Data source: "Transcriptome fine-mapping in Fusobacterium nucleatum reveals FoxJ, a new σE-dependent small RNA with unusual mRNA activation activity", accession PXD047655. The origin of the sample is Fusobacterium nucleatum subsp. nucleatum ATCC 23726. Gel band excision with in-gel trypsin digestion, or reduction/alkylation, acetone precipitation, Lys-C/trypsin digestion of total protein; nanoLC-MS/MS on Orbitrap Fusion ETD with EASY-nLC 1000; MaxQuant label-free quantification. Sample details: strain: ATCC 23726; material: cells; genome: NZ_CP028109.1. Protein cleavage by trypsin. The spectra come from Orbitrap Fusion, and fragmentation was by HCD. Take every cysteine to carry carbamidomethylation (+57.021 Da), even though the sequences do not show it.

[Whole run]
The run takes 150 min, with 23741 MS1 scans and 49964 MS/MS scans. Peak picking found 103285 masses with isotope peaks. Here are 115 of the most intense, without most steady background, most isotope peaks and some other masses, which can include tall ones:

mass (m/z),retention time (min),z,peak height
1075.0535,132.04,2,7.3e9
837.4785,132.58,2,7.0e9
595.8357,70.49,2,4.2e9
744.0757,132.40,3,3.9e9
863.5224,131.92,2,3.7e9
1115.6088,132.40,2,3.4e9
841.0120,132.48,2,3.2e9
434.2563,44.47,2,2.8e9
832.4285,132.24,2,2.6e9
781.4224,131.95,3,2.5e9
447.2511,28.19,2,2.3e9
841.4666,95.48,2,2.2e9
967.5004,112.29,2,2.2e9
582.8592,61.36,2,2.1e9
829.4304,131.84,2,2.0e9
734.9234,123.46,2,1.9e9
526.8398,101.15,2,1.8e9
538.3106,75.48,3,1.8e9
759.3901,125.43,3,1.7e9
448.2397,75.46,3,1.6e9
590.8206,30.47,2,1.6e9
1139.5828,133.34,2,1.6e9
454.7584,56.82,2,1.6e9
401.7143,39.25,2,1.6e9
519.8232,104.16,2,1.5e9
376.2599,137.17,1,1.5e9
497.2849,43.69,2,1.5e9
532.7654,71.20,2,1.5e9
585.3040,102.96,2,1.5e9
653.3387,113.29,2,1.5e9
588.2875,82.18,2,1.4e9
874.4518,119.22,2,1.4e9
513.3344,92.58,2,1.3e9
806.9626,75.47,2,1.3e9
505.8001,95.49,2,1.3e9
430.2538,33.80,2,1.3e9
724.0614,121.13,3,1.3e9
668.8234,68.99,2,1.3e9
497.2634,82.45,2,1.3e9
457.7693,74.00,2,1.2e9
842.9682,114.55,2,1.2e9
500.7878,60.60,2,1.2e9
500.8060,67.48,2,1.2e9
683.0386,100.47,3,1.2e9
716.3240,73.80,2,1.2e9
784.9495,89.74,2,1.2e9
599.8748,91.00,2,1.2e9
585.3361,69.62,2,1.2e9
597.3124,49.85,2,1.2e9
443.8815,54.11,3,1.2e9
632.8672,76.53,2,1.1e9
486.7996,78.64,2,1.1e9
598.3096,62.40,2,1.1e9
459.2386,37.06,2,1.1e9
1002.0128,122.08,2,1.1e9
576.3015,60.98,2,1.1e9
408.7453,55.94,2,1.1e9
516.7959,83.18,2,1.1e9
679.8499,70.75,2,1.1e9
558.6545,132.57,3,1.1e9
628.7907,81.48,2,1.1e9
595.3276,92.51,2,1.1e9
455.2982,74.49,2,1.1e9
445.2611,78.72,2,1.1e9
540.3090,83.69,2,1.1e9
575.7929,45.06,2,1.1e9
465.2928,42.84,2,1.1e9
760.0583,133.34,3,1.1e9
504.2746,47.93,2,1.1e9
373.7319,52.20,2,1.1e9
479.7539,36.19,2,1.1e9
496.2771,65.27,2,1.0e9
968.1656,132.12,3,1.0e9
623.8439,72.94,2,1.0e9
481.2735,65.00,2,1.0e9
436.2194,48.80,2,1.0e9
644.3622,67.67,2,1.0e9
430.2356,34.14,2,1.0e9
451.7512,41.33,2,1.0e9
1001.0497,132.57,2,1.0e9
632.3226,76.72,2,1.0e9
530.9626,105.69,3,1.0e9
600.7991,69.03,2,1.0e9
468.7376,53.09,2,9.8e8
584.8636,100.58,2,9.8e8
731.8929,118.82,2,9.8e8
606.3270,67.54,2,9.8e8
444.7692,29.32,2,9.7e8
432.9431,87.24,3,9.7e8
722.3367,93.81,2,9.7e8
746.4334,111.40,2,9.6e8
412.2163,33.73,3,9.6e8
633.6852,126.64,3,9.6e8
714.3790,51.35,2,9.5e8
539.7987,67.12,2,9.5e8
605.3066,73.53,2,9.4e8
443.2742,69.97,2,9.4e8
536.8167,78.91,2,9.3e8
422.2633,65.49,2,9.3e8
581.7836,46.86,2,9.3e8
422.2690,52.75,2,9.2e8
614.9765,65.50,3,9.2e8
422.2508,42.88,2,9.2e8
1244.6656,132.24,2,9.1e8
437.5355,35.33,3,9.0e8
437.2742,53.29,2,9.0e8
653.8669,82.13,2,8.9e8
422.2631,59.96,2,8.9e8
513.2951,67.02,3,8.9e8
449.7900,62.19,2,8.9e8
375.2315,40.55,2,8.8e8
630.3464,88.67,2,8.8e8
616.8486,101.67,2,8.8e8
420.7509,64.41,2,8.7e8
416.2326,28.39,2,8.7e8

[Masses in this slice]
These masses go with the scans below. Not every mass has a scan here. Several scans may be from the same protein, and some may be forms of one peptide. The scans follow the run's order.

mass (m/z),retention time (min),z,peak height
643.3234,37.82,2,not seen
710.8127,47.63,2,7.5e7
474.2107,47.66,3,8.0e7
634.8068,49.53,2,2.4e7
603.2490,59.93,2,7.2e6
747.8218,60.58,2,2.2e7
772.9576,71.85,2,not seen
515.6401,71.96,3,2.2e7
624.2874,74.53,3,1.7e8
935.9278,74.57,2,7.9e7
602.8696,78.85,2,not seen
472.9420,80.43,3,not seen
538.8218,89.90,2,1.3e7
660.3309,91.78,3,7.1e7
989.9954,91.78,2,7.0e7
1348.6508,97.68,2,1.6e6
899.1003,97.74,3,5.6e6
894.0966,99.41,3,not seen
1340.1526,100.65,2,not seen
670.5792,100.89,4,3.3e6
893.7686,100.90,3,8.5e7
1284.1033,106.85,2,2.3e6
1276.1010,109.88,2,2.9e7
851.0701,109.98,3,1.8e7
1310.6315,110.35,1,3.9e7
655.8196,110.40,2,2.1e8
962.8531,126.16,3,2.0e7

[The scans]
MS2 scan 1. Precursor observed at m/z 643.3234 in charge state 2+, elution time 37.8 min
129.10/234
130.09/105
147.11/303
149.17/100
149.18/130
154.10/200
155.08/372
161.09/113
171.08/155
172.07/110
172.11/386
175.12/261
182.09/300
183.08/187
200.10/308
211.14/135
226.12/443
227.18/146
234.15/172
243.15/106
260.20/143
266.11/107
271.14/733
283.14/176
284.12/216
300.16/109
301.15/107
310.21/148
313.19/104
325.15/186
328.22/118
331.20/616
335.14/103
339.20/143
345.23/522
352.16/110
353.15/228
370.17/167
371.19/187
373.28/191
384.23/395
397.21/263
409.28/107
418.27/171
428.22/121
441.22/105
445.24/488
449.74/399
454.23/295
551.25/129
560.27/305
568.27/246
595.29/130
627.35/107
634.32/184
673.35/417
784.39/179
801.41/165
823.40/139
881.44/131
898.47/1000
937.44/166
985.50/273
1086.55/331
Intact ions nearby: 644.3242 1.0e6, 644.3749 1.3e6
Likeliest peptide: QATSPQLDNPSK
Reliability: 0.99
Next best: none
Assignments: 147.11 (y1), 234.15 (y2), 331.20 (y3), 445.24 (y4), 560.27 (y5), 673.35 (y6), 801.41 (y7), 898.47 (y8), 449.74 (y8++), 985.50 (y9), 1086.55 (y10), 200.10 (b2), 301.15 (b3), 129.10 (y1-H2O), 130.09 (y1-NH3), 313.19 (y3-H2O), 428.22 (y4-NH3), 784.39 (y7-NH3), 881.44 (y8-NH3), 441.22 (y8-NH3++), 182.09 (b2-H2O), 183.08 (b2-NH3), 283.14 (b3-H2O), 284.12 (b3-NH3), 370.17 (b4-H2O), 595.29 (b6-H2O), 823.40 (b8-H2O), 937.44 (b9-H2O), 172.11 (a2), 634.32 (precursor-H2O++), 226.12 (int(PQ)), 339.20 (int(PQL)), 454.23 (int(PQLD)), 568.27 (int(PQLDN))

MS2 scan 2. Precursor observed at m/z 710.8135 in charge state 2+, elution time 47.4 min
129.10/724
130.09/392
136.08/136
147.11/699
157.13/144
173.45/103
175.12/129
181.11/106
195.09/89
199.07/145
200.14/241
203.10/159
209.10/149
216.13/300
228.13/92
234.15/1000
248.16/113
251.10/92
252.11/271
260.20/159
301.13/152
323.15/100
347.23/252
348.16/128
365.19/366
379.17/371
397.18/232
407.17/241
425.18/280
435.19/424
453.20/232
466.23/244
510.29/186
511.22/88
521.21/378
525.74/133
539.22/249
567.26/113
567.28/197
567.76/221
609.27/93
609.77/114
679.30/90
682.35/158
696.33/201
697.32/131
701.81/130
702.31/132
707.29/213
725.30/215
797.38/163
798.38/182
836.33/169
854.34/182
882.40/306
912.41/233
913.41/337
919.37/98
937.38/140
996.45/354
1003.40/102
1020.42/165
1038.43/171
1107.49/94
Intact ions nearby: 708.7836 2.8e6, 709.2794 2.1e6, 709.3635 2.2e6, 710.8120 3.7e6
Likeliest peptide: ESAHNWETTMSK
Reliability: 0.99
Next best: none
Assignments: 147.11 (y1), 234.15 (y2), 365.19 (y3), 466.23 (y4), 567.28 (y5), 696.33 (y6), 882.40 (y7), 996.45 (y8), 567.26 (y9++), 425.18 (b4), 539.22 (b5), 725.30 (b6), 854.34 (b7), 129.10 (y1-H2O), 130.09 (y1-NH3), 216.13 (y2-H2O), 348.16 (y3-NH3), 679.30 (y6-NH3), 199.07 (b2-H2O), 407.17 (b4-H2O), 521.21 (b5-H2O), 707.29 (b6-H2O), 836.33 (b7-H2O), 937.38 (b8-H2O), 1038.43 (b9-H2O), 397.18 (a4), 511.22 (a5), 701.81 (precursor-H2O++), 181.11 (int(AH-CO)), 203.10 (int(TT)), 209.10 (int(AH)), 252.11 (int(HN)), 301.13 (int(NW)), 323.15 (int(AHN)), 702.31 (precursor-H2O++ isotope)

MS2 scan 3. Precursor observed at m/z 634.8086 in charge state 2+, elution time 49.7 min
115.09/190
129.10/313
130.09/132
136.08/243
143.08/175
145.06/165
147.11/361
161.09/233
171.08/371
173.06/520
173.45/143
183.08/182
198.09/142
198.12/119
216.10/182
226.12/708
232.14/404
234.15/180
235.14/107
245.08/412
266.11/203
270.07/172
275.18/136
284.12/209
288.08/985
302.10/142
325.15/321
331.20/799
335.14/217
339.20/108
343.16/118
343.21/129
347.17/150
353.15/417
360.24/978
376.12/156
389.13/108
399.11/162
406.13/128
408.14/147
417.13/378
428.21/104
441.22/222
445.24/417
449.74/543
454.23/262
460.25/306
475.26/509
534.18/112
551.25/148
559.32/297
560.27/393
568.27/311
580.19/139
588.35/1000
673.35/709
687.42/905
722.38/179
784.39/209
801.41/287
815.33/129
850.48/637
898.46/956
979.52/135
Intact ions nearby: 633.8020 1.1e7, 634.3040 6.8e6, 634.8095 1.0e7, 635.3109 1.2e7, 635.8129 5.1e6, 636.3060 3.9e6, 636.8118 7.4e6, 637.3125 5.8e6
Compared with scan 1, this peptide measures about 17.03 Da lighter. Recurring here: scan 1's y2, y3, y4, y5, y6, y7, y8 and y8++. Shifted by that mass: that scan's b2 to 183.08, b3 to 284.12.
Likeliest peptide: [-17.0265]-QATSPQLDNPSK
Reliability: 0.99
Next best: none
Assignments: 147.11 (y1), 234.15 (y2), 331.20 (y3), 445.24 (y4), 560.27 (y5), 673.35 (y6), 801.41 (y7), 898.46 (y8), 449.74 (y8++), 183.08 (b2), 284.12 (b3), 129.10 (y1-H2O), 130.09 (y1-NH3), 428.21 (y4-NH3), 784.39 (y7-NH3), 441.22 (y8-NH3++), 266.11 (b3-H2O), 353.15 (b4-H2O), 339.20 (int(PQL)), 343.16 (int(LDN)), 454.23 (int(PQLD)), 568.27 (int(PQLDN))

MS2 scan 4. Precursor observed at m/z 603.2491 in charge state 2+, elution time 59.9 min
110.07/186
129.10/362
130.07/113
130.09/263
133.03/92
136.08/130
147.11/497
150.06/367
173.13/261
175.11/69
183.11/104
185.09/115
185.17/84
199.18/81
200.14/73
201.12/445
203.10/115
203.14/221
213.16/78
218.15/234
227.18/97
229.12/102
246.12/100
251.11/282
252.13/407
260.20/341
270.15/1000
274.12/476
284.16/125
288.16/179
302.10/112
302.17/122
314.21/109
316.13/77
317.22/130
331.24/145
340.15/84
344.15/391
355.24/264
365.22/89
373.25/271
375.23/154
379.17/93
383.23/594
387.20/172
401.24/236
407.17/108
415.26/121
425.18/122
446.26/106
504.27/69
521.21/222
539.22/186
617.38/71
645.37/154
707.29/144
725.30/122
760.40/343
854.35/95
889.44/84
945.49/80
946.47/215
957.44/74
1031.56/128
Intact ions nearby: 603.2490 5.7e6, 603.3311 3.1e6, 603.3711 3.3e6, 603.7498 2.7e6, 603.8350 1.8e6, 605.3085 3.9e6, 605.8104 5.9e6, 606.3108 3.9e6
Relative to scan 2, the neutral mass is about 215.13 Da lighter. Recurring here: scan 2's b4, b5, b6 and b7. Moved by the same mass: that scan's y3 to 150.06 (y1 here), y4 to 251.11 (y2 here).
Likeliest peptide: ESAHNWETTM
Reliability: 0.90
Next best: none
Assignments: 150.06 (y1), 251.11 (y2), 425.18 (b4), 539.22 (b5), 725.30 (b6), 854.35 (b7), 407.17 (b4-H2O), 521.21 (b5-H2O), 707.29 (b6-H2O), 110.07 (H immonium)

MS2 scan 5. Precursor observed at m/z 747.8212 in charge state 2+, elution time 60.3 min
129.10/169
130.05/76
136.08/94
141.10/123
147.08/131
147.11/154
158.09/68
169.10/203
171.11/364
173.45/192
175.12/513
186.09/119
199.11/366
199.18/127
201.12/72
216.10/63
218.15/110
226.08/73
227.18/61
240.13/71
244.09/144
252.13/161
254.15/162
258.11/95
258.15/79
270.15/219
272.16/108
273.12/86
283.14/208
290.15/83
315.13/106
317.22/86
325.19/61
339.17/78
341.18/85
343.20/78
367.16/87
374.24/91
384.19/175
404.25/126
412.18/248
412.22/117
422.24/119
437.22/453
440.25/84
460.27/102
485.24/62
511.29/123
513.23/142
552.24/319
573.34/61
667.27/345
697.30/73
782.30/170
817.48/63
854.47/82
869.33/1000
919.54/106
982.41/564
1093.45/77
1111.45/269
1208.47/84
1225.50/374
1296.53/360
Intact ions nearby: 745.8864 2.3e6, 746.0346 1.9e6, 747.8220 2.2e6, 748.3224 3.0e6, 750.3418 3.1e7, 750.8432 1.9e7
Likeliest peptide: TPANEISDDDFDR
Reliability: 0.99
Next best: none
Assignments: 175.12 (y1), 290.15 (y2), 437.22 (y3), 552.24 (y4), 667.27 (y5), 782.30 (y6), 869.33 (y7), 982.41 (y8), 1111.45 (y9), 1225.50 (y10), 1296.53 (y11), 697.30 (y12++), 199.11 (b2), 270.15 (b3), 384.19 (b4), 513.23 (b5), 158.09 (y1-NH3), 273.12 (y2-NH3), 1093.45 (y9-H2O), 1208.47 (y10-NH3), 252.13 (b3-H2O), 367.16 (b4-NH3), 171.11 (a2), 485.24 (a5), 141.10 (int(PA-CO)), 169.10 (int(PA)), 186.09 (int(AN)), 201.12 (int(IS)), 216.10 (int(NE-CO)), 226.08 (int(NE-H2O)), 244.09 (int(NE)), 283.14 (int(PAN)), 315.13 (int(ANE)), 412.18 (int(PANE))

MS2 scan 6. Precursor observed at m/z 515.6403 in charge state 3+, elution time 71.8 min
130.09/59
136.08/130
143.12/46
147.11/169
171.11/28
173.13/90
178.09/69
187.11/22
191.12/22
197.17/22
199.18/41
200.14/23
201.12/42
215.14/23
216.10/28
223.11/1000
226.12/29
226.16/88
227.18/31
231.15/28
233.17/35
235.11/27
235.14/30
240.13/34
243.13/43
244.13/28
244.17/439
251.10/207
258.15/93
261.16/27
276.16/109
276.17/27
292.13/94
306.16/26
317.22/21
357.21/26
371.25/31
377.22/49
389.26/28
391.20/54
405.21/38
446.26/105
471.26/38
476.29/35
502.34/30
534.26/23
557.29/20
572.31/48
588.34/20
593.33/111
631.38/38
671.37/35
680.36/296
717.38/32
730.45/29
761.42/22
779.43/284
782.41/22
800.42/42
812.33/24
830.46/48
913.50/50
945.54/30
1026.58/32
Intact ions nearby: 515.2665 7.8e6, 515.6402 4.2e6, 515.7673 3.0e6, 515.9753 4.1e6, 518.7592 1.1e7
Likeliest peptide: KFIIEVTNIKDPK
Reliability: 0.99
Next best: none
Assignments: 147.11 (y1), 244.17 (y2), 276.17 (b2), 389.26 (b3), 502.34 (b4), 631.38 (b5), 730.45 (b6), 945.54 (b8), 130.09 (y1-NH3), 226.16 (y2-H2O), 235.14 (y4-H2O++), 371.25 (b3-H2O), 357.21 (b6-NH3++)
Likely co-fragmented peptide: SYVSFGIEK/2 at m/z 515.27, with 251.10 (b2), 276.16 (y2), 446.26 (y4), 593.33 (y5), 680.36 (y6), 779.43 (y7)

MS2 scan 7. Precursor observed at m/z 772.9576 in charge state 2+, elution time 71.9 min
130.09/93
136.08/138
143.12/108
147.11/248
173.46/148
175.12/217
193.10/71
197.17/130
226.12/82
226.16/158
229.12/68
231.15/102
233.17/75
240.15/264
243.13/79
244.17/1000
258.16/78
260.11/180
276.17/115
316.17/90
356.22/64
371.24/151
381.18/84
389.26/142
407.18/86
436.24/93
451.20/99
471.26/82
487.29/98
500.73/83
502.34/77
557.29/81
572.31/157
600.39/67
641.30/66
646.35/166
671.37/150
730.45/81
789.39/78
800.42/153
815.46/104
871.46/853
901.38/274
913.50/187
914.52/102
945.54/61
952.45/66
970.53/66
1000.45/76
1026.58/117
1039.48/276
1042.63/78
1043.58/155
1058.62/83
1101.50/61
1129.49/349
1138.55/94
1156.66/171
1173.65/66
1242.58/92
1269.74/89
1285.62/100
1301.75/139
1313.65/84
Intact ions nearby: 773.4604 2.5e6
The same neutral mass as scan 6, at another charge and at about the same time. Shared peaks include scan 6's b2, b3, b4, b6, b8, y1 and y2.
Likeliest peptide: KFIIEVTNIKDPK
Reliability: 0.99
Next best: none
Assignments: 147.11 (y1), 244.17 (y2), 487.29 (y4), 815.46 (y7), 1043.58 (y9), 1156.66 (y10), 1269.74 (y11), 276.17 (b2), 389.26 (b3), 502.34 (b4), 730.45 (b6), 945.54 (b8), 1058.62 (b9), 1301.75 (b11), 130.09 (y1-NH3), 226.16 (y2-H2O), 258.16 (b2-H2O), 371.24 (b3-H2O), 356.22 (int(IIE)), 471.26 (int(NIKD))
Likely co-fragmented peptide: VCFVSYNSNEGIR/2 at m/z 772.86, with 175.12 (y1), 260.11 (b2), 407.18 (b3), 789.39 (y7), 952.45 (y8), 1039.48 (y9), 1138.55 (y10), 1285.62 (y11)

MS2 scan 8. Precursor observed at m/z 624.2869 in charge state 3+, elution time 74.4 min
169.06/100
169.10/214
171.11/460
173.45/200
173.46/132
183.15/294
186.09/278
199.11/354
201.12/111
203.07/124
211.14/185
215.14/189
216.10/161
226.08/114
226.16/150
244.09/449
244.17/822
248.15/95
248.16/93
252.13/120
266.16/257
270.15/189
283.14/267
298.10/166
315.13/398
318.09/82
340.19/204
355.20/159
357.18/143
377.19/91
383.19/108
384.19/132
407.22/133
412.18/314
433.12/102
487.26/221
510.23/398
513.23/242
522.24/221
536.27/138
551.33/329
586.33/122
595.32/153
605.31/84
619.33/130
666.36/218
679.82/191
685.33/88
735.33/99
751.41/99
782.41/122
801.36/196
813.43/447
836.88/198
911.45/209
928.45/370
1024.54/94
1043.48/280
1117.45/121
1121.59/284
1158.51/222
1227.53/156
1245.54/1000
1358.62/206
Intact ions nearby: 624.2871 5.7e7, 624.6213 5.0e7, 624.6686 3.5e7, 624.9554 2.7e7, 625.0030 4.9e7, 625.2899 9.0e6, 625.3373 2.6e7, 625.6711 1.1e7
Against scan 5, the neutral mass is about 376.21 Da heavier. Shared peaks include scan 5's b2, b3, b4 and b5. Moved by the same mass: that scan's y1 to 551.33 (y4 here), y2 to 666.36 (y5 here), y3 to 813.43 (y6 here), y4 to 928.45 (y7 here), y5 to 1043.48 (y8 here).
Likeliest peptide: TPANEISDDDFDRFTK
Reliability: 0.99
Next best: none
Assignments: 248.16 (y2), 551.33 (y4), 666.36 (y5), 813.43 (y6), 407.22 (y6++), 928.45 (y7), 1043.48 (y8), 522.24 (y8++), 1158.51 (y9), 1245.54 (y10), 1358.62 (y11), 679.82 (y11++), 801.36 (y13++), 836.88 (y14++), 199.11 (b2), 270.15 (b3), 384.19 (b4), 513.23 (b5), 1227.53 (y10-H2O), 735.33 (y12-H2O++), 252.13 (b3-H2O), 171.11 (a2), 169.10 (int(PA)), 186.09 (int(AN)), 201.12 (int(IS)), 203.07 (int(SD)), 216.10 (int(NE-CO)), 226.08 (int(NE-H2O)), 244.09 (int(NE)), 283.14 (int(PAN)), 315.13 (int(ANE)), 318.09 (int(SDD)), 357.18 (int(NEI)), 412.18 (int(PANE)), 433.12 (int(SDDD))
Likely co-fragmented peptide: HKEDIKPLEFVYEPK/3 at m/z 624.67, with 244.17 (y2), 266.16 (b2), 510.23 (b4), 536.27 (y4), 751.41 (b6), 782.41 (y6), 911.45 (y7), 1024.54 (y8), 1121.59 (y9)

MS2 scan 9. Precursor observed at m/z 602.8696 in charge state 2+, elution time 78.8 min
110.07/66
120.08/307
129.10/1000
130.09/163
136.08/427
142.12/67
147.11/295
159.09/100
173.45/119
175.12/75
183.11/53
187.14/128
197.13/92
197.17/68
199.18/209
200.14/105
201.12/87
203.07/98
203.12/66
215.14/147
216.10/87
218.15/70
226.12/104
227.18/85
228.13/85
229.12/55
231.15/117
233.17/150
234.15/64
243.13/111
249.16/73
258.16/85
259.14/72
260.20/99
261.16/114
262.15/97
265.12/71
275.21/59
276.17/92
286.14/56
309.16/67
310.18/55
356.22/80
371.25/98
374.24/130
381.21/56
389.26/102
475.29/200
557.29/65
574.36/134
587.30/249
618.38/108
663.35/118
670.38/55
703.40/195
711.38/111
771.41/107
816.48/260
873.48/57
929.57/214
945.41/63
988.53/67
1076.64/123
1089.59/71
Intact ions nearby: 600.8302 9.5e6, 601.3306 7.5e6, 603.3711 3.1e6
Relative to scan 6, the neutral mass is about 340.17 Da lighter. The peaks in common include that scan's b2, b3 and y1.
Likeliest peptide: KFIIEVTNIK
Reliability: 0.99
Next best: none
Assignments: 147.11 (y1), 260.20 (y2), 374.24 (y3), 475.29 (y4), 574.36 (y5), 703.40 (y6), 816.48 (y7), 929.57 (y8), 1076.64 (y9), 276.17 (b2), 389.26 (b3), 129.10 (y1-H2O), 130.09 (y1-NH3), 258.16 (b2-H2O), 259.14 (b2-NH3), 371.25 (b3-H2O), 356.22 (int(IIE)), 120.08 (F immonium)

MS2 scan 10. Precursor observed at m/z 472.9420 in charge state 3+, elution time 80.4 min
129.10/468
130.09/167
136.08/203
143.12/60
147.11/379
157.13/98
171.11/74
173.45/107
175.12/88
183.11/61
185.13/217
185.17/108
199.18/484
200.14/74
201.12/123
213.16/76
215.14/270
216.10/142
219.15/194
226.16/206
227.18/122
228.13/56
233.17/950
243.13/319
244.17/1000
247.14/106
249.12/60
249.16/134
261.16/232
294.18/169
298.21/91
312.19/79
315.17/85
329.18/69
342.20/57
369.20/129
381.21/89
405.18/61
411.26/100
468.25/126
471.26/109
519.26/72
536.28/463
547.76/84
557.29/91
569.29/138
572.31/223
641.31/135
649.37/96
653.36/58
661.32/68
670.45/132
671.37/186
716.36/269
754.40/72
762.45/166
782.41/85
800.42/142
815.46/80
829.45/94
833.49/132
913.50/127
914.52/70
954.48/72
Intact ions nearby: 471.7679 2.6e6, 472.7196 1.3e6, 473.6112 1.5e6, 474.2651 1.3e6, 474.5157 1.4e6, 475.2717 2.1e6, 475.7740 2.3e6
Relative to scan 6, the neutral mass is about 128.09 Da lighter. The peaks in common include that scan's y1 and y2. Moved by the same mass: scan 6's b3 to 261.16 (b2 here).
Likeliest peptide: FIIEVTNIKDPK
Reliability: 0.90
Next best: none
Assignments: 147.11 (y1), 244.17 (y2), 815.46 (y7), 261.16 (b2), 129.10 (y1-H2O), 130.09 (y1-NH3), 226.16 (y2-H2O), 800.42 (b7-NH3), 913.50 (b8-NH3), 233.17 (a2), 315.17 (int(VTN)), 329.18 (int(TNI)), 342.20 (int(IEV)), 471.26 (int(NIKD))

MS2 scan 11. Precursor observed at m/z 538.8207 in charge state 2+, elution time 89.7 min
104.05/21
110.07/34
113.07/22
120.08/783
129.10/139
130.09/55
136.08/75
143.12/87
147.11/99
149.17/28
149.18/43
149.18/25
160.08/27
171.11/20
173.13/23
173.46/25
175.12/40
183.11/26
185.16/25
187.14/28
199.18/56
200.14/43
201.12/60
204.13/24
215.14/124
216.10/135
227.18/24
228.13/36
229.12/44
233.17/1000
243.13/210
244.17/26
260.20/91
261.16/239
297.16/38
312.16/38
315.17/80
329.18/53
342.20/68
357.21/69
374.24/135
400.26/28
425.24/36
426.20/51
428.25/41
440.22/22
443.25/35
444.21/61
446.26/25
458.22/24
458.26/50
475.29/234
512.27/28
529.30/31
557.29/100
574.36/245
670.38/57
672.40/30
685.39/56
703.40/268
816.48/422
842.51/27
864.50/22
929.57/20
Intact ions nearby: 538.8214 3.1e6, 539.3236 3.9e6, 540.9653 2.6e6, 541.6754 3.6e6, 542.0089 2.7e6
Relative to scan 9, the neutral mass is about 128.10 Da lighter. Recurring here: scan 9's y1, y2, y4, y5, y7 and y8. Moved by the same mass: scan 9's b3 to 261.16 (b2 here).
Likeliest peptide: FIIEVTNIK
Reliability: 0.99
Next best: none
Assignments: 147.11 (y1), 260.20 (y2), 475.29 (y4), 574.36 (y5), 816.48 (y7), 929.57 (y8), 261.16 (b2), 374.24 (b3), 703.40 (b6), 129.10 (y1-H2O), 130.09 (y1-NH3), 357.21 (y3-NH3), 458.26 (y4-NH3), 685.39 (b6-H2O), 233.17 (a2), 173.13 (int(VT-CO)), 183.11 (int(VT-H2O)), 199.18 (int(II-CO)), 200.14 (int(NI-CO)), 201.12 (int(VT)), 215.14 (int(IE-CO)), 216.10 (int(TN)), 227.18 (int(II)), 228.13 (int(NI)), 229.12 (int(EV)), 243.13 (int(IE)), 297.16 (int(VTN-H2O)), 315.17 (int(VTN)), 329.18 (int(TNI)), 342.20 (int(IEV)), 428.25 (int(VTNI)), 443.25 (int(IEVT)), 444.21 (int(EVTN)), 120.08 (F immonium)

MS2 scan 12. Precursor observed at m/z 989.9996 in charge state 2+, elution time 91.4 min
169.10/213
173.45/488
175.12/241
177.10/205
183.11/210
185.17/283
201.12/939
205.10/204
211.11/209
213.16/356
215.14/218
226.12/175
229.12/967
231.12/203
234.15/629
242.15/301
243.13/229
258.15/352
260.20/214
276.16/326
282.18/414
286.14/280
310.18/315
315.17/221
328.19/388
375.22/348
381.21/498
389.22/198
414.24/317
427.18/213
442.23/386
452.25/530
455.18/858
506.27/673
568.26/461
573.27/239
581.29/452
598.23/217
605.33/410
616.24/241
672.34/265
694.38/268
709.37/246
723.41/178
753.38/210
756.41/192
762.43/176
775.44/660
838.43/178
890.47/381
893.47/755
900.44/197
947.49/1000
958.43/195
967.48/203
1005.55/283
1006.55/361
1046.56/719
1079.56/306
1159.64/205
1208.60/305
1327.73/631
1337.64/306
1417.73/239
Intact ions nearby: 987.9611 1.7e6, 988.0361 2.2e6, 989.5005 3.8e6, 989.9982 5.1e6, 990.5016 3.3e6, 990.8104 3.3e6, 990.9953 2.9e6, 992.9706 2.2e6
Likeliest peptide: EVVADKEEWAQIEAFSK
Reliability: 0.90
Next best: none
Assignments: 234.15 (y2), 381.21 (y3), 452.25 (y4), 581.29 (y5), 694.38 (y6), 893.47 (y8), 1079.56 (y9), 1208.60 (y10), 1337.64 (y11), 229.12 (b2), 328.19 (b3), 900.44 (b8), 211.11 (b2-H2O), 310.18 (b3-H2O), 753.38 (b7-H2O), 201.12 (a2), 286.14 (int(VAD)), 315.17 (int(ADK)), 414.24 (int(VADK)), 442.23 (int(AQIE)), 573.27 (int(KEEW))
Likely co-fragmented peptide: GFGSTNSPAIVGDGIVMVEK/2 at m/z 989.50, with 205.10 (b2), 276.16 (y2), 375.22 (y3), 506.27 (y4), 605.33 (y5), 775.44 (y7), 890.47 (y8), 947.49 (y9), 1046.56 (y10), 1159.64 (y11), 1327.73 (y13)

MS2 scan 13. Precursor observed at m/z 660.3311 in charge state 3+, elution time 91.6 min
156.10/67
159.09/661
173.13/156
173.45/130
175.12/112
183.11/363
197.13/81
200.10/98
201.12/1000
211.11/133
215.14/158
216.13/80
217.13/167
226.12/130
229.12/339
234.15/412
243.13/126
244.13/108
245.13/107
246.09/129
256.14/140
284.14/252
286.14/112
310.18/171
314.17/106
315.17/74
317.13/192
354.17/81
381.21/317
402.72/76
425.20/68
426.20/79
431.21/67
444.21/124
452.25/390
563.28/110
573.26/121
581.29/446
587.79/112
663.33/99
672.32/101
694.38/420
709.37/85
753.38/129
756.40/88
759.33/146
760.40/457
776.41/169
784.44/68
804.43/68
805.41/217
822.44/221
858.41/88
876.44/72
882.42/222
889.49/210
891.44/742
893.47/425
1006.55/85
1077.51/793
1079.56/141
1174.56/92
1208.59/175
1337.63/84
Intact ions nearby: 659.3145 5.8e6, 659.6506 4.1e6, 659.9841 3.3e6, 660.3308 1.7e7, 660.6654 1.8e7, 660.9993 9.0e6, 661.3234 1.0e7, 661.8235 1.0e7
Same neutral mass as scan 12, in a different charge state and at about the same time. The peaks in common include that scan's y3, y4, y5, y6, y8, y9, y10 and y11.
Likeliest peptide: EVVADKEEWAQIEAFSK
Reliability: 0.99
Next best: none
Assignments: 234.15 (y2), 381.21 (y3), 452.25 (y4), 581.29 (y5), 694.38 (y6), 822.44 (y7), 893.47 (y8), 1079.56 (y9), 1208.59 (y10), 1337.63 (y11), 229.12 (b2), 216.13 (y2-H2O), 563.28 (y5-H2O), 804.43 (y7-H2O), 805.41 (y7-NH3), 402.72 (y7-H2O++), 876.44 (y8-NH3), 211.11 (b2-H2O), 310.18 (b3-H2O), 753.38 (b7-H2O), 882.42 (b8-H2O), 201.12 (a2), 200.10 (int(AQ)), 215.14 (int(IE-CO)), 243.13 (int(IE)), 244.13 (int(DK)), 286.14 (int(VAD)), 314.17 (int(IEA)), 315.17 (int(ADK)), 444.21 (int(ADKE)), 159.09 (W immonium)

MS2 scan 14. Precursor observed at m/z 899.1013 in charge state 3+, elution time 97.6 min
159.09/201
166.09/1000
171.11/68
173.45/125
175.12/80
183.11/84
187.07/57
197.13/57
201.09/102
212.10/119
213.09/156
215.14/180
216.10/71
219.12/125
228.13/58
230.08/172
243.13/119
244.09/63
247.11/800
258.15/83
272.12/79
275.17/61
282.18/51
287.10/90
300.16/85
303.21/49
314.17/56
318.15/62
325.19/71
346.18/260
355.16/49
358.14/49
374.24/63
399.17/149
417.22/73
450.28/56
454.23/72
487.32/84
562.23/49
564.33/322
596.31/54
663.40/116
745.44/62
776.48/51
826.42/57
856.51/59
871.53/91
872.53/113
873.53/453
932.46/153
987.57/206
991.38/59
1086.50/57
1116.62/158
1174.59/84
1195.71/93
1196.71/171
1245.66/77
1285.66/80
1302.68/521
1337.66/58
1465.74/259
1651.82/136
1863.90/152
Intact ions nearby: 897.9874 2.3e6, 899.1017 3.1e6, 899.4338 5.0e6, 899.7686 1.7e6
Likeliest peptide: VM[+15.9949]VAEATNPDWYGEENPLVNFRK
Reliability: 0.99
Next best: none
Assignments: 303.21 (y2), 450.28 (y3), 564.33 (y4), 663.40 (y5), 776.48 (y6), 873.53 (y7), 987.57 (y8), 1116.62 (y9), 1245.66 (y10), 1302.68 (y11), 1465.74 (y12), 1651.82 (y13), 826.42 (y13++), 1863.90 (y15), 932.46 (y15++), 247.11 (b2), 346.18 (b3), 417.22 (b4), 856.51 (y7-NH3), 1285.66 (y11-NH3), 183.11 (b2-CH4SO), 282.18 (b3-CH4SO), 219.12 (a2), 171.11 (int(VA)), 187.07 (int(GE)), 201.09 (int(AE)), 212.10 (int(NP)), 213.09 (int(PD)), 216.10 (int(TN)), 244.09 (int(EN)), 272.12 (int(AEA)), 300.16 (int(VAE)), 318.15 (int(M[+15.9949]VA)), 325.19 (int(NPL)), 399.17 (int(PDW)), 454.23 (int(ENPL)), 562.23 (int(PDWY)), 159.09 (W immonium)

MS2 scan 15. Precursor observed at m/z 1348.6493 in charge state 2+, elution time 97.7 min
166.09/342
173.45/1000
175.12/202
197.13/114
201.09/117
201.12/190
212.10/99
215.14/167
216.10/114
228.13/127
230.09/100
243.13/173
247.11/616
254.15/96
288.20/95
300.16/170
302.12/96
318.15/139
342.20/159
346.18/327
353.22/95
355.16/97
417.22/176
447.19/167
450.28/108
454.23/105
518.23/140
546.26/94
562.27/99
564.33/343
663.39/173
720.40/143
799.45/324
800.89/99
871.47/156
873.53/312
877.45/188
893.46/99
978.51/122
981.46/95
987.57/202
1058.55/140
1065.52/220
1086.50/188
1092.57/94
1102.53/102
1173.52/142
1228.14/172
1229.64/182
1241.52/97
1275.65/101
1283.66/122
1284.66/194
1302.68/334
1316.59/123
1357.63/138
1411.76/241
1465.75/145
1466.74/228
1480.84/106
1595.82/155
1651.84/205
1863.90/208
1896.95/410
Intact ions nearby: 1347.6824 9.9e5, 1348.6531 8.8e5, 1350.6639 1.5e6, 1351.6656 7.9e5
Likeliest peptide: VM[+15.9949]VAEATNPDWYGEENPLVNFRK isolated at M+1
Reliability: 0.99
Next best: none
Assignments: 450.28 (y3), 564.33 (y4), 663.39 (y5), 873.53 (y7), 987.57 (y8), 1302.68 (y11), 1465.75 (y12), 1651.84 (y13), 1863.90 (y15), 247.11 (b2), 346.18 (b3), 417.22 (b4), 546.26 (b5), 1284.66 (y11-H2O), 353.22 (b4-CH4SO), 300.16 (int(VAE)), 318.15 (int(M[+15.9949]VA)), 447.19 (int(M[+15.9949]VAE)), 454.23 (int(ENPL)), 1466.74 (y12 isotope)

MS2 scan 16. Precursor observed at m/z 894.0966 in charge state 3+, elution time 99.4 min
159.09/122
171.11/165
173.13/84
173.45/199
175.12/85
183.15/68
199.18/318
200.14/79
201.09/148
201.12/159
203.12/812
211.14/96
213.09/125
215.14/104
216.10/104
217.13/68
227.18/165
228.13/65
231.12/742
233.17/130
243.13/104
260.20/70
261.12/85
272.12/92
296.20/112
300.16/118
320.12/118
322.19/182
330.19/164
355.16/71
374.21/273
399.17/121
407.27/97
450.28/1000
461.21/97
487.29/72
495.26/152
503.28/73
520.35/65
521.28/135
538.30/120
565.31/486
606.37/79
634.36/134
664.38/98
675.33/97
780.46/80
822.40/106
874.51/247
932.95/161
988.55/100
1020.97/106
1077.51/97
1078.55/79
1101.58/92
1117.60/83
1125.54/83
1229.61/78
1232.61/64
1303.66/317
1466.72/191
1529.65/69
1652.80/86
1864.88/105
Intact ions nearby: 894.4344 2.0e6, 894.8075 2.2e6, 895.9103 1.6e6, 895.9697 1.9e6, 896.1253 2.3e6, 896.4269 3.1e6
Likeliest peptide: VMVAEATNPDWYGEENPLVN[+0.9840]FRK
Reliability: 0.99
Next best: none
Assignments: 450.28 (y3), 565.31 (y4), 664.38 (y5), 874.51 (y7), 988.55 (y8), 1117.60 (y9), 1303.66 (y11), 1466.72 (y12), 1652.80 (y13), 1864.88 (y15), 932.95 (y15++), 231.12 (b2), 330.19 (b3), 217.13 (y3-NH3++), 1229.61 (y10-NH3), 203.12 (a2), 171.11 (int(VA)), 183.15 (int(PL-CO)), 201.09 (int(AE)), 211.14 (int(PL)), 213.09 (int(PD)), 216.10 (int(TN)), 272.12 (int(AEA)), 300.16 (int(VAE)), 399.17 (int(PDW)), 159.09 (W immonium)

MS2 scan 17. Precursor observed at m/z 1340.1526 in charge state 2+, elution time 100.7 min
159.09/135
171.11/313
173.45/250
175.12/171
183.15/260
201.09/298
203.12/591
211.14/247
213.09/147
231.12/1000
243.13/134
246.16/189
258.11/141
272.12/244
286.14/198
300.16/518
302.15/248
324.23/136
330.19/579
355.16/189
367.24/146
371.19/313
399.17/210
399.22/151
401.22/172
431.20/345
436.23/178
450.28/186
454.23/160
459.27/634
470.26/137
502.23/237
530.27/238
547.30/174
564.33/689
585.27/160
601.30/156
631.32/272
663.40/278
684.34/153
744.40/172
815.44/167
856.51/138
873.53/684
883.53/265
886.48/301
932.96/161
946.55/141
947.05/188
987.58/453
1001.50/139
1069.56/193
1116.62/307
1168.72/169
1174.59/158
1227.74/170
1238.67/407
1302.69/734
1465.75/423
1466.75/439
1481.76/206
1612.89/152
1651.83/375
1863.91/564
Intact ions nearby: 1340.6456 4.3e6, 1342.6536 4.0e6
Compared with scan 16, this peptide measures about 0.98 Da lighter. Shared peaks include that scan's b2, b3 and y3. Moved by the same mass: that scan's y4 to 564.33, y5 to 663.40, y7 to 873.53, y8 to 987.58, y9 to 1116.62.
Likeliest peptide: VMVAEATNPDWYGEENPLVNFRK
Reliability: 0.99
Next best: none
Assignments: 450.28 (y3), 564.33 (y4), 663.40 (y5), 873.53 (y7), 987.58 (y8), 1116.62 (y9), 1302.69 (y11), 1465.75 (y12), 1651.83 (y13), 1863.91 (y15), 231.12 (b2), 330.19 (b3), 401.22 (b4), 530.27 (b5), 601.30 (b6), 547.30 (y4-NH3), 856.51 (y7-NH3), 684.34 (b7-H2O), 203.12 (a2), 171.11 (int(VA)), 183.15 (int(PL-CO)), 201.09 (int(AE)), 211.14 (int(PL)), 213.09 (int(PD)), 272.12 (int(AEA)), 300.16 (int(VAE)), 302.15 (int(MVA)), 371.19 (int(VAEA)), 399.17 (int(PDW)), 431.20 (int(MVAE)), 454.23 (int(ENPL)), 159.09 (W immonium), 1466.75 (y12 isotope)

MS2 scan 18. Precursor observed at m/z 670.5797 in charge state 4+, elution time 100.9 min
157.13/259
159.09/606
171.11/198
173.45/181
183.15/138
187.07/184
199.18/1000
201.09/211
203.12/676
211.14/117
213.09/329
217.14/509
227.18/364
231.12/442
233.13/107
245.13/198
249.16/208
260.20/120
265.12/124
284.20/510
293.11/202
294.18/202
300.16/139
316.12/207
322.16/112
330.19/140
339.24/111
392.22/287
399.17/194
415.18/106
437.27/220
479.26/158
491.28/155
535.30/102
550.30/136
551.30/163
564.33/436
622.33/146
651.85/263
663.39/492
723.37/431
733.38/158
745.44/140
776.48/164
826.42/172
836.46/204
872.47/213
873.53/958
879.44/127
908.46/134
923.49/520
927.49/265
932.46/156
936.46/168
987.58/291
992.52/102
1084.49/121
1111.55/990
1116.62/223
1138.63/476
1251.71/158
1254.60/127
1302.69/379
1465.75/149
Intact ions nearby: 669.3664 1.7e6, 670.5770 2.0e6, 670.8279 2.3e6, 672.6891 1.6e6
The same neutral mass as scan 17, in a different charge state and at about the same time. Shared peaks include scan 17's b3, y4, y5, y7, y8, y9, y11 and y12.
Likeliest peptide: VMVAEATNPDWYGEENPLVNFRK
Reliability: 0.99
Next best: none
Assignments: 564.33 (y4), 663.39 (y5), 776.48 (y6), 873.53 (y7), 437.27 (y7++), 987.58 (y8), 1116.62 (y9), 1302.69 (y11), 651.85 (y11++), 1465.75 (y12), 733.38 (y12++), 826.42 (y13++), 932.46 (y15++), 231.12 (b2), 330.19 (b3), 550.30 (y9-NH3++), 203.12 (a2), 300.16 (int(VAE)), 316.12 (int(GEE)), 399.17 (int(PDW)), 159.09 (W immonium)
Likely co-fragmented peptide: LLGMSITMVSSAK/2 at m/z 669.36, with 227.18 (b2), 284.20 (b3), 392.22 (y4), 491.28 (y5), 622.33 (y6), 723.37 (y7), 836.46 (y8), 923.49 (y9), 1111.55 (y11)

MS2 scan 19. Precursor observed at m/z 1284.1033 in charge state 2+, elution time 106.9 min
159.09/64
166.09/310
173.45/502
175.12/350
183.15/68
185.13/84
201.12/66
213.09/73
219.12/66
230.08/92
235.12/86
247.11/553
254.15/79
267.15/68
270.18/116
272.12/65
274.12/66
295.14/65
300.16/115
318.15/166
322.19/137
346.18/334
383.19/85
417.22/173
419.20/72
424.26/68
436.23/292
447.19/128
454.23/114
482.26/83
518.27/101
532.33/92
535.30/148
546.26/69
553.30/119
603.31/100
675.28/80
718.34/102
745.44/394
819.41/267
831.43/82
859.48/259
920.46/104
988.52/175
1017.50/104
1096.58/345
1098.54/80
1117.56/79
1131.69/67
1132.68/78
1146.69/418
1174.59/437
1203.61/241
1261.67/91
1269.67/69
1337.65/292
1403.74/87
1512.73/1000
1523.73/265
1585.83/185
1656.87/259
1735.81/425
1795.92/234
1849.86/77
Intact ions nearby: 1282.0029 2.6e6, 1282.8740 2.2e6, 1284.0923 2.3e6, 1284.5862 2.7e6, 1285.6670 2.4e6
Compared with scan 14, the neutral mass is about 128.09 Da lighter. Recurring here: scan 14's b2, b3 and b4. Shifted by that mass: that scan's y2 to 175.12 (y1 here), y3 to 322.19 (y2 here), y4 to 436.23 (y3 here), y5 to 535.30 (y4 here), y7 to 745.44 (y6 here).
Likeliest peptide: VM[+15.9949]VAEATNPDWYGEENPLVNFR
Reliability: 0.99
Next best: none
Assignments: 175.12 (y1), 322.19 (y2), 436.23 (y3), 535.30 (y4), 745.44 (y6), 859.48 (y7), 988.52 (y8), 1117.56 (y9), 1174.59 (y10), 1337.65 (y11), 1523.73 (y12), 1735.81 (y14), 1849.86 (y15), 247.11 (b2), 346.18 (b3), 417.22 (b4), 546.26 (b5), 718.34 (b7), 419.20 (y3-NH3), 482.26 (b5-CH4SO), 553.30 (b6-CH4SO), 219.12 (a2), 518.27 (a5), 213.09 (int(PD)), 272.12 (int(AEA)), 300.16 (int(VAE)), 318.15 (int(M[+15.9949]VA)), 424.26 (int(NPLV)), 447.19 (int(M[+15.9949]VAE)), 454.23 (int(ENPL)), 159.09 (W immonium)

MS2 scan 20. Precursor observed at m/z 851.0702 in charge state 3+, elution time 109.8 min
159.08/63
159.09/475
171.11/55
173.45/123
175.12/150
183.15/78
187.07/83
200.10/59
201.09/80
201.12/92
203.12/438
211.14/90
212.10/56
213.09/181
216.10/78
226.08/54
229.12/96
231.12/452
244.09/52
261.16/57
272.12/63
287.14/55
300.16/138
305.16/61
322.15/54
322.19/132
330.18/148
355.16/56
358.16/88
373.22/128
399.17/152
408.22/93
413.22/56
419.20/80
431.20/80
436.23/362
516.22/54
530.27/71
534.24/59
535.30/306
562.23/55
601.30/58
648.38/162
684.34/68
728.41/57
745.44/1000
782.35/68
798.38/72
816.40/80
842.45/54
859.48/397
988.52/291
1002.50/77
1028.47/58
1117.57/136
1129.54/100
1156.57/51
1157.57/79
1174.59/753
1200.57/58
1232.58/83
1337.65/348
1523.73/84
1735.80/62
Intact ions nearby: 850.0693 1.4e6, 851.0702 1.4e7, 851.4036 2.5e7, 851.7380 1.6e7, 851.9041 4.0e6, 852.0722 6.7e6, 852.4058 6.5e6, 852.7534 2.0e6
Relative to scan 19, this peptide measures about 16.00 Da lighter. Recurring here: that scan's y6, y7, y8, y9, y10, y11, y12 and y14. Moved by the same mass: scan 19's b3 to 330.18, b5 to 530.27.
Likeliest peptide: VMVAEATNPDWYGEENPLVNFR
Reliability: 0.99
Next best: none
Assignments: 175.12 (y1), 322.19 (y2), 436.23 (y3), 535.30 (y4), 648.38 (y5), 745.44 (y6), 373.22 (y6++), 859.48 (y7), 988.52 (y8), 1117.57 (y9), 1174.59 (y10), 1337.65 (y11), 1523.73 (y12), 1735.80 (y14), 231.12 (b2), 330.18 (b3), 530.27 (b5), 601.30 (b6), 816.40 (b8), 1028.47 (b10), 305.16 (y2-NH3), 419.20 (y3-NH3), 728.41 (y6-NH3), 842.45 (y7-NH3), 1156.57 (y10-H2O), 1157.57 (y10-NH3), 684.34 (b7-H2O), 798.38 (b8-H2O), 203.12 (a2), 159.08 (int(GE-CO)), 171.11 (int(VA)), 183.15 (int(PL-CO)), 187.07 (int(GE)), 201.09 (int(AE)), 211.14 (int(PL)), 212.10 (int(NP)), 213.09 (int(PD)), 216.10 (int(TN)), 226.08 (int(EN-H2O)), 244.09 (int(EN)), 272.12 (int(AEA)), 287.14 (int(ATN)), 300.16 (int(VAE)), 399.17 (int(PDW)), 431.20 (int(MVAE)), 562.23 (int(PDWY)), 159.09 (W immonium)

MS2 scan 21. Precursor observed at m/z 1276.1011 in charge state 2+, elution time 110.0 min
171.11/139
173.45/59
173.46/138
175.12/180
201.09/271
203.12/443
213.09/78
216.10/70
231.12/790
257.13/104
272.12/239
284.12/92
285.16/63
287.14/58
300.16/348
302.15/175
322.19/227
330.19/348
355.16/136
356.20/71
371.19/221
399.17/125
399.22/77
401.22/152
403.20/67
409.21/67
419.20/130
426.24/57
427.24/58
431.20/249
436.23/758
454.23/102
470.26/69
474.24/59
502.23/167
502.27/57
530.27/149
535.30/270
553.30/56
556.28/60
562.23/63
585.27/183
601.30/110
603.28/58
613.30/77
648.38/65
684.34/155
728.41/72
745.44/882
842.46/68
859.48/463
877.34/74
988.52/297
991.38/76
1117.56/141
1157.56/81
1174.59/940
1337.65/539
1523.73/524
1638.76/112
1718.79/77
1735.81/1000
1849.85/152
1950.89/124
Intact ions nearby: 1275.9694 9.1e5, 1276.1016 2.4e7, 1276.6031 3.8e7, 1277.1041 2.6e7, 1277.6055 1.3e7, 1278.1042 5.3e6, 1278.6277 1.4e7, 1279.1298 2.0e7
Same neutral mass as scan 20, in a different charge state and at about the same time. The peaks in common include scan 20's y6, y7, y8, y9, y10, y11, y12 and y14.
Likeliest peptide: VMVAEATNPDWYGEENPLVNFR
Reliability: 0.99
Next best: none
Assignments: 175.12 (y1), 322.19 (y2), 436.23 (y3), 535.30 (y4), 648.38 (y5), 745.44 (y6), 859.48 (y7), 988.52 (y8), 1117.56 (y9), 1174.59 (y10), 1337.65 (y11), 1523.73 (y12), 1638.76 (y13), 1735.81 (y14), 1849.85 (y15), 1950.89 (y16), 231.12 (b2), 330.19 (b3), 401.22 (b4), 530.27 (b5), 601.30 (b6), 419.20 (y3-NH3), 728.41 (y6-NH3), 842.46 (y7-NH3), 1157.56 (y10-NH3), 1718.79 (y14-NH3), 684.34 (b7-H2O), 203.12 (a2), 502.27 (a5), 171.11 (int(VA)), 201.09 (int(AE)), 213.09 (int(PD)), 216.10 (int(TN)), 272.12 (int(AEA)), 287.14 (int(ATN)), 300.16 (int(VAE)), 302.15 (int(MVA)), 371.19 (int(VAEA)), 399.17 (int(PDW)), 431.20 (int(MVAE)), 454.23 (int(ENPL)), 562.23 (int(PDWY))

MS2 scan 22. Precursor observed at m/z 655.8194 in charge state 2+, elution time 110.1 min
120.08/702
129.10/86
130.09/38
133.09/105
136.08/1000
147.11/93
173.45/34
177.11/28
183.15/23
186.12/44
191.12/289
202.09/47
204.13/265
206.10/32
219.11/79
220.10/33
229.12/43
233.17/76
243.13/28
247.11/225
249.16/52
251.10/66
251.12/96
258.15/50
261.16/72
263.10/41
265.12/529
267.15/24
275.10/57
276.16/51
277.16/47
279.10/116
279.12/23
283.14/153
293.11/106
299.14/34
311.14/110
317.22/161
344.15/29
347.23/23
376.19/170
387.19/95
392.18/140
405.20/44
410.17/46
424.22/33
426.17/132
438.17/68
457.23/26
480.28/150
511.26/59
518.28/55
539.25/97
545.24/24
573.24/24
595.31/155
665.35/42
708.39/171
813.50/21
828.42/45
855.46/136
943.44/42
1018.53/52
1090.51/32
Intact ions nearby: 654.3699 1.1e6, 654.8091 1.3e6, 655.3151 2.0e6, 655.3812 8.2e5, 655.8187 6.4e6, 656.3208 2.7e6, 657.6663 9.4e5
Likeliest peptide: EYYFLDYLGK
Reliability: 0.99
Next best: none
Assignments: 147.11 (y1), 204.13 (y2), 317.22 (y3), 480.28 (y4), 595.31 (y5), 708.39 (y6), 855.46 (y7), 1018.53 (y8), 293.11 (b2), 129.10 (y1-H2O), 130.09 (y1-NH3), 186.12 (y2-H2O), 275.10 (b2-H2O), 438.17 (b3-H2O), 265.12 (a2), 229.12 (int(LD)), 233.17 (int(FL-CO)), 249.16 (int(YL-CO)), 251.10 (int(DY-CO)), 261.16 (int(FL)), 277.16 (int(YL)), 279.10 (int(DY)), 283.14 (int(YF-CO)), 311.14 (int(YF)), 376.19 (int(FLD)), 392.18 (int(LDY)), 424.22 (int(YFL)), 539.25 (int(YFLD)), 120.08 (F immonium), 136.08 (Y immonium)
Likely co-fragmented peptide: AFFDYFIEEK/2 at m/z 654.81, with 219.11 (b2), 276.16 (y2), 405.20 (y3), 518.28 (y4), 665.35 (y5), 828.42 (y6), 943.44 (y7), 1090.51 (y8)

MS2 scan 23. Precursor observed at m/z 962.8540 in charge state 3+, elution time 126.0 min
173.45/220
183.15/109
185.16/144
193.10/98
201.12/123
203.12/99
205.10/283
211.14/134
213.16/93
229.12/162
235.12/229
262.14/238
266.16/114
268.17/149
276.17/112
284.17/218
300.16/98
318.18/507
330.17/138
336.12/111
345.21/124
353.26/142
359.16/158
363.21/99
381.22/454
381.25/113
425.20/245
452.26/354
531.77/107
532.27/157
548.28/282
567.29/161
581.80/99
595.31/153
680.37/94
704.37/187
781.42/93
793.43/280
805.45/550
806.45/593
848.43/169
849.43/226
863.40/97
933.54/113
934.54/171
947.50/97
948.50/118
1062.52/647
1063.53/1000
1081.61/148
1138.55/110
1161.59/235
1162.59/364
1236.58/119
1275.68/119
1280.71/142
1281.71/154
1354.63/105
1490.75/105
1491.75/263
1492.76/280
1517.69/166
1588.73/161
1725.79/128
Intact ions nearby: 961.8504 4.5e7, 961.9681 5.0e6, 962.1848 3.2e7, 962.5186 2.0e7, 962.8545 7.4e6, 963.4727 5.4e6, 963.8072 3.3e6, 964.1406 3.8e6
Likeliest peptide: not identified

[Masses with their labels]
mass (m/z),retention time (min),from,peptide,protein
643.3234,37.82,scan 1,QATSPQLDNPSK,Lipoprotein (D5RFL3)
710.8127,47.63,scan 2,ESAHNWETTMSK,Lipoprotein (D5RFL3)
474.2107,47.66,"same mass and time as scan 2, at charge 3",ESAHNWETTMSK,Lipoprotein (D5RFL3)
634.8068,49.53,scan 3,[-17.0265]-QATSPQLDNPSK,Lipoprotein (D5RFL3)
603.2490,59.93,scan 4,ESAHNWETTM,Lipoprotein (D5RFL3)
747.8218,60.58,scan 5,TPANEISDDDFDR,Lipoprotein (D5RFL3)
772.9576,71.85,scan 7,KFIIEVTNIKDPK,Lipoprotein (D5RFL3)
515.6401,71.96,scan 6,KFIIEVTNIKDPK,Lipoprotein (D5RFL3)
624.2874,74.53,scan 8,TPANEISDDDFDRFTK,Lipoprotein (D5RFL3)
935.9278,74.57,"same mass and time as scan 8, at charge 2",TPANEISDDDFDRFTK,Lipoprotein (D5RFL3)
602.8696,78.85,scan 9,KFIIEVTNIK,Lipoprotein (D5RFL3)
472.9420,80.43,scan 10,FIIEVTNIKDPK,Lipoprotein (D5RFL3)
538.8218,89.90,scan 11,FIIEVTNIK,Lipoprotein (D5RFL3)
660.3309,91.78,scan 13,EVVADKEEWAQIEAFSK,Lipoprotein (D5RFL3)
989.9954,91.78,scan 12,EVVADKEEWAQIEAFSK,Lipoprotein (D5RFL3)
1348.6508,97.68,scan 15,VM[+15.9949]VAEATNPDWYGEENPLVNFRK isolated at M+1,Lipoprotein (D5RFL3)
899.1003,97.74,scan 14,VM[+15.9949]VAEATNPDWYGEENPLVNFRK,Lipoprotein (D5RFL3)
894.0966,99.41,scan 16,VMVAEATNPDWYGEENPLVN[+0.9840]FRK,Lipoprotein (D5RFL3)
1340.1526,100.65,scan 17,VMVAEATNPDWYGEENPLVNFRK,Lipoprotein (D5RFL3)
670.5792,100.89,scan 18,VMVAEATNPDWYGEENPLVNFRK,Lipoprotein (D5RFL3)
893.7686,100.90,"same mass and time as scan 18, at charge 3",VMVAEATNPDWYGEENPLVNFRK,Lipoprotein (D5RFL3)
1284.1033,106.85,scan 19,VM[+15.9949]VAEATNPDWYGEENPLVNFR,Lipoprotein (D5RFL3)
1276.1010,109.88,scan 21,VMVAEATNPDWYGEENPLVNFR,Lipoprotein (D5RFL3)
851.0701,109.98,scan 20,VMVAEATNPDWYGEENPLVNFR,Lipoprotein (D5RFL3)
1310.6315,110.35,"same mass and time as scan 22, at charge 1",EYYFLDYLGK,Lipoprotein (D5RFL3)
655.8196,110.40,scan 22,EYYFLDYLGK,Lipoprotein (D5RFL3)
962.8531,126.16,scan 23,not assigned,-

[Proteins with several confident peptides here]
- Scans 1, 2, 3, 4, 5, 6, 7, 8, 9, 10, 11, 12, 13, 14, 15, 16, 17, 18, 19, 20, 21 and 22: 13 peptides of Lipoprotein (HMPREF0397_1998, D5RFL3). These scans cover residues 36-70, 78-103, 115-127, 136-147 and 151-167 of its 248 residues.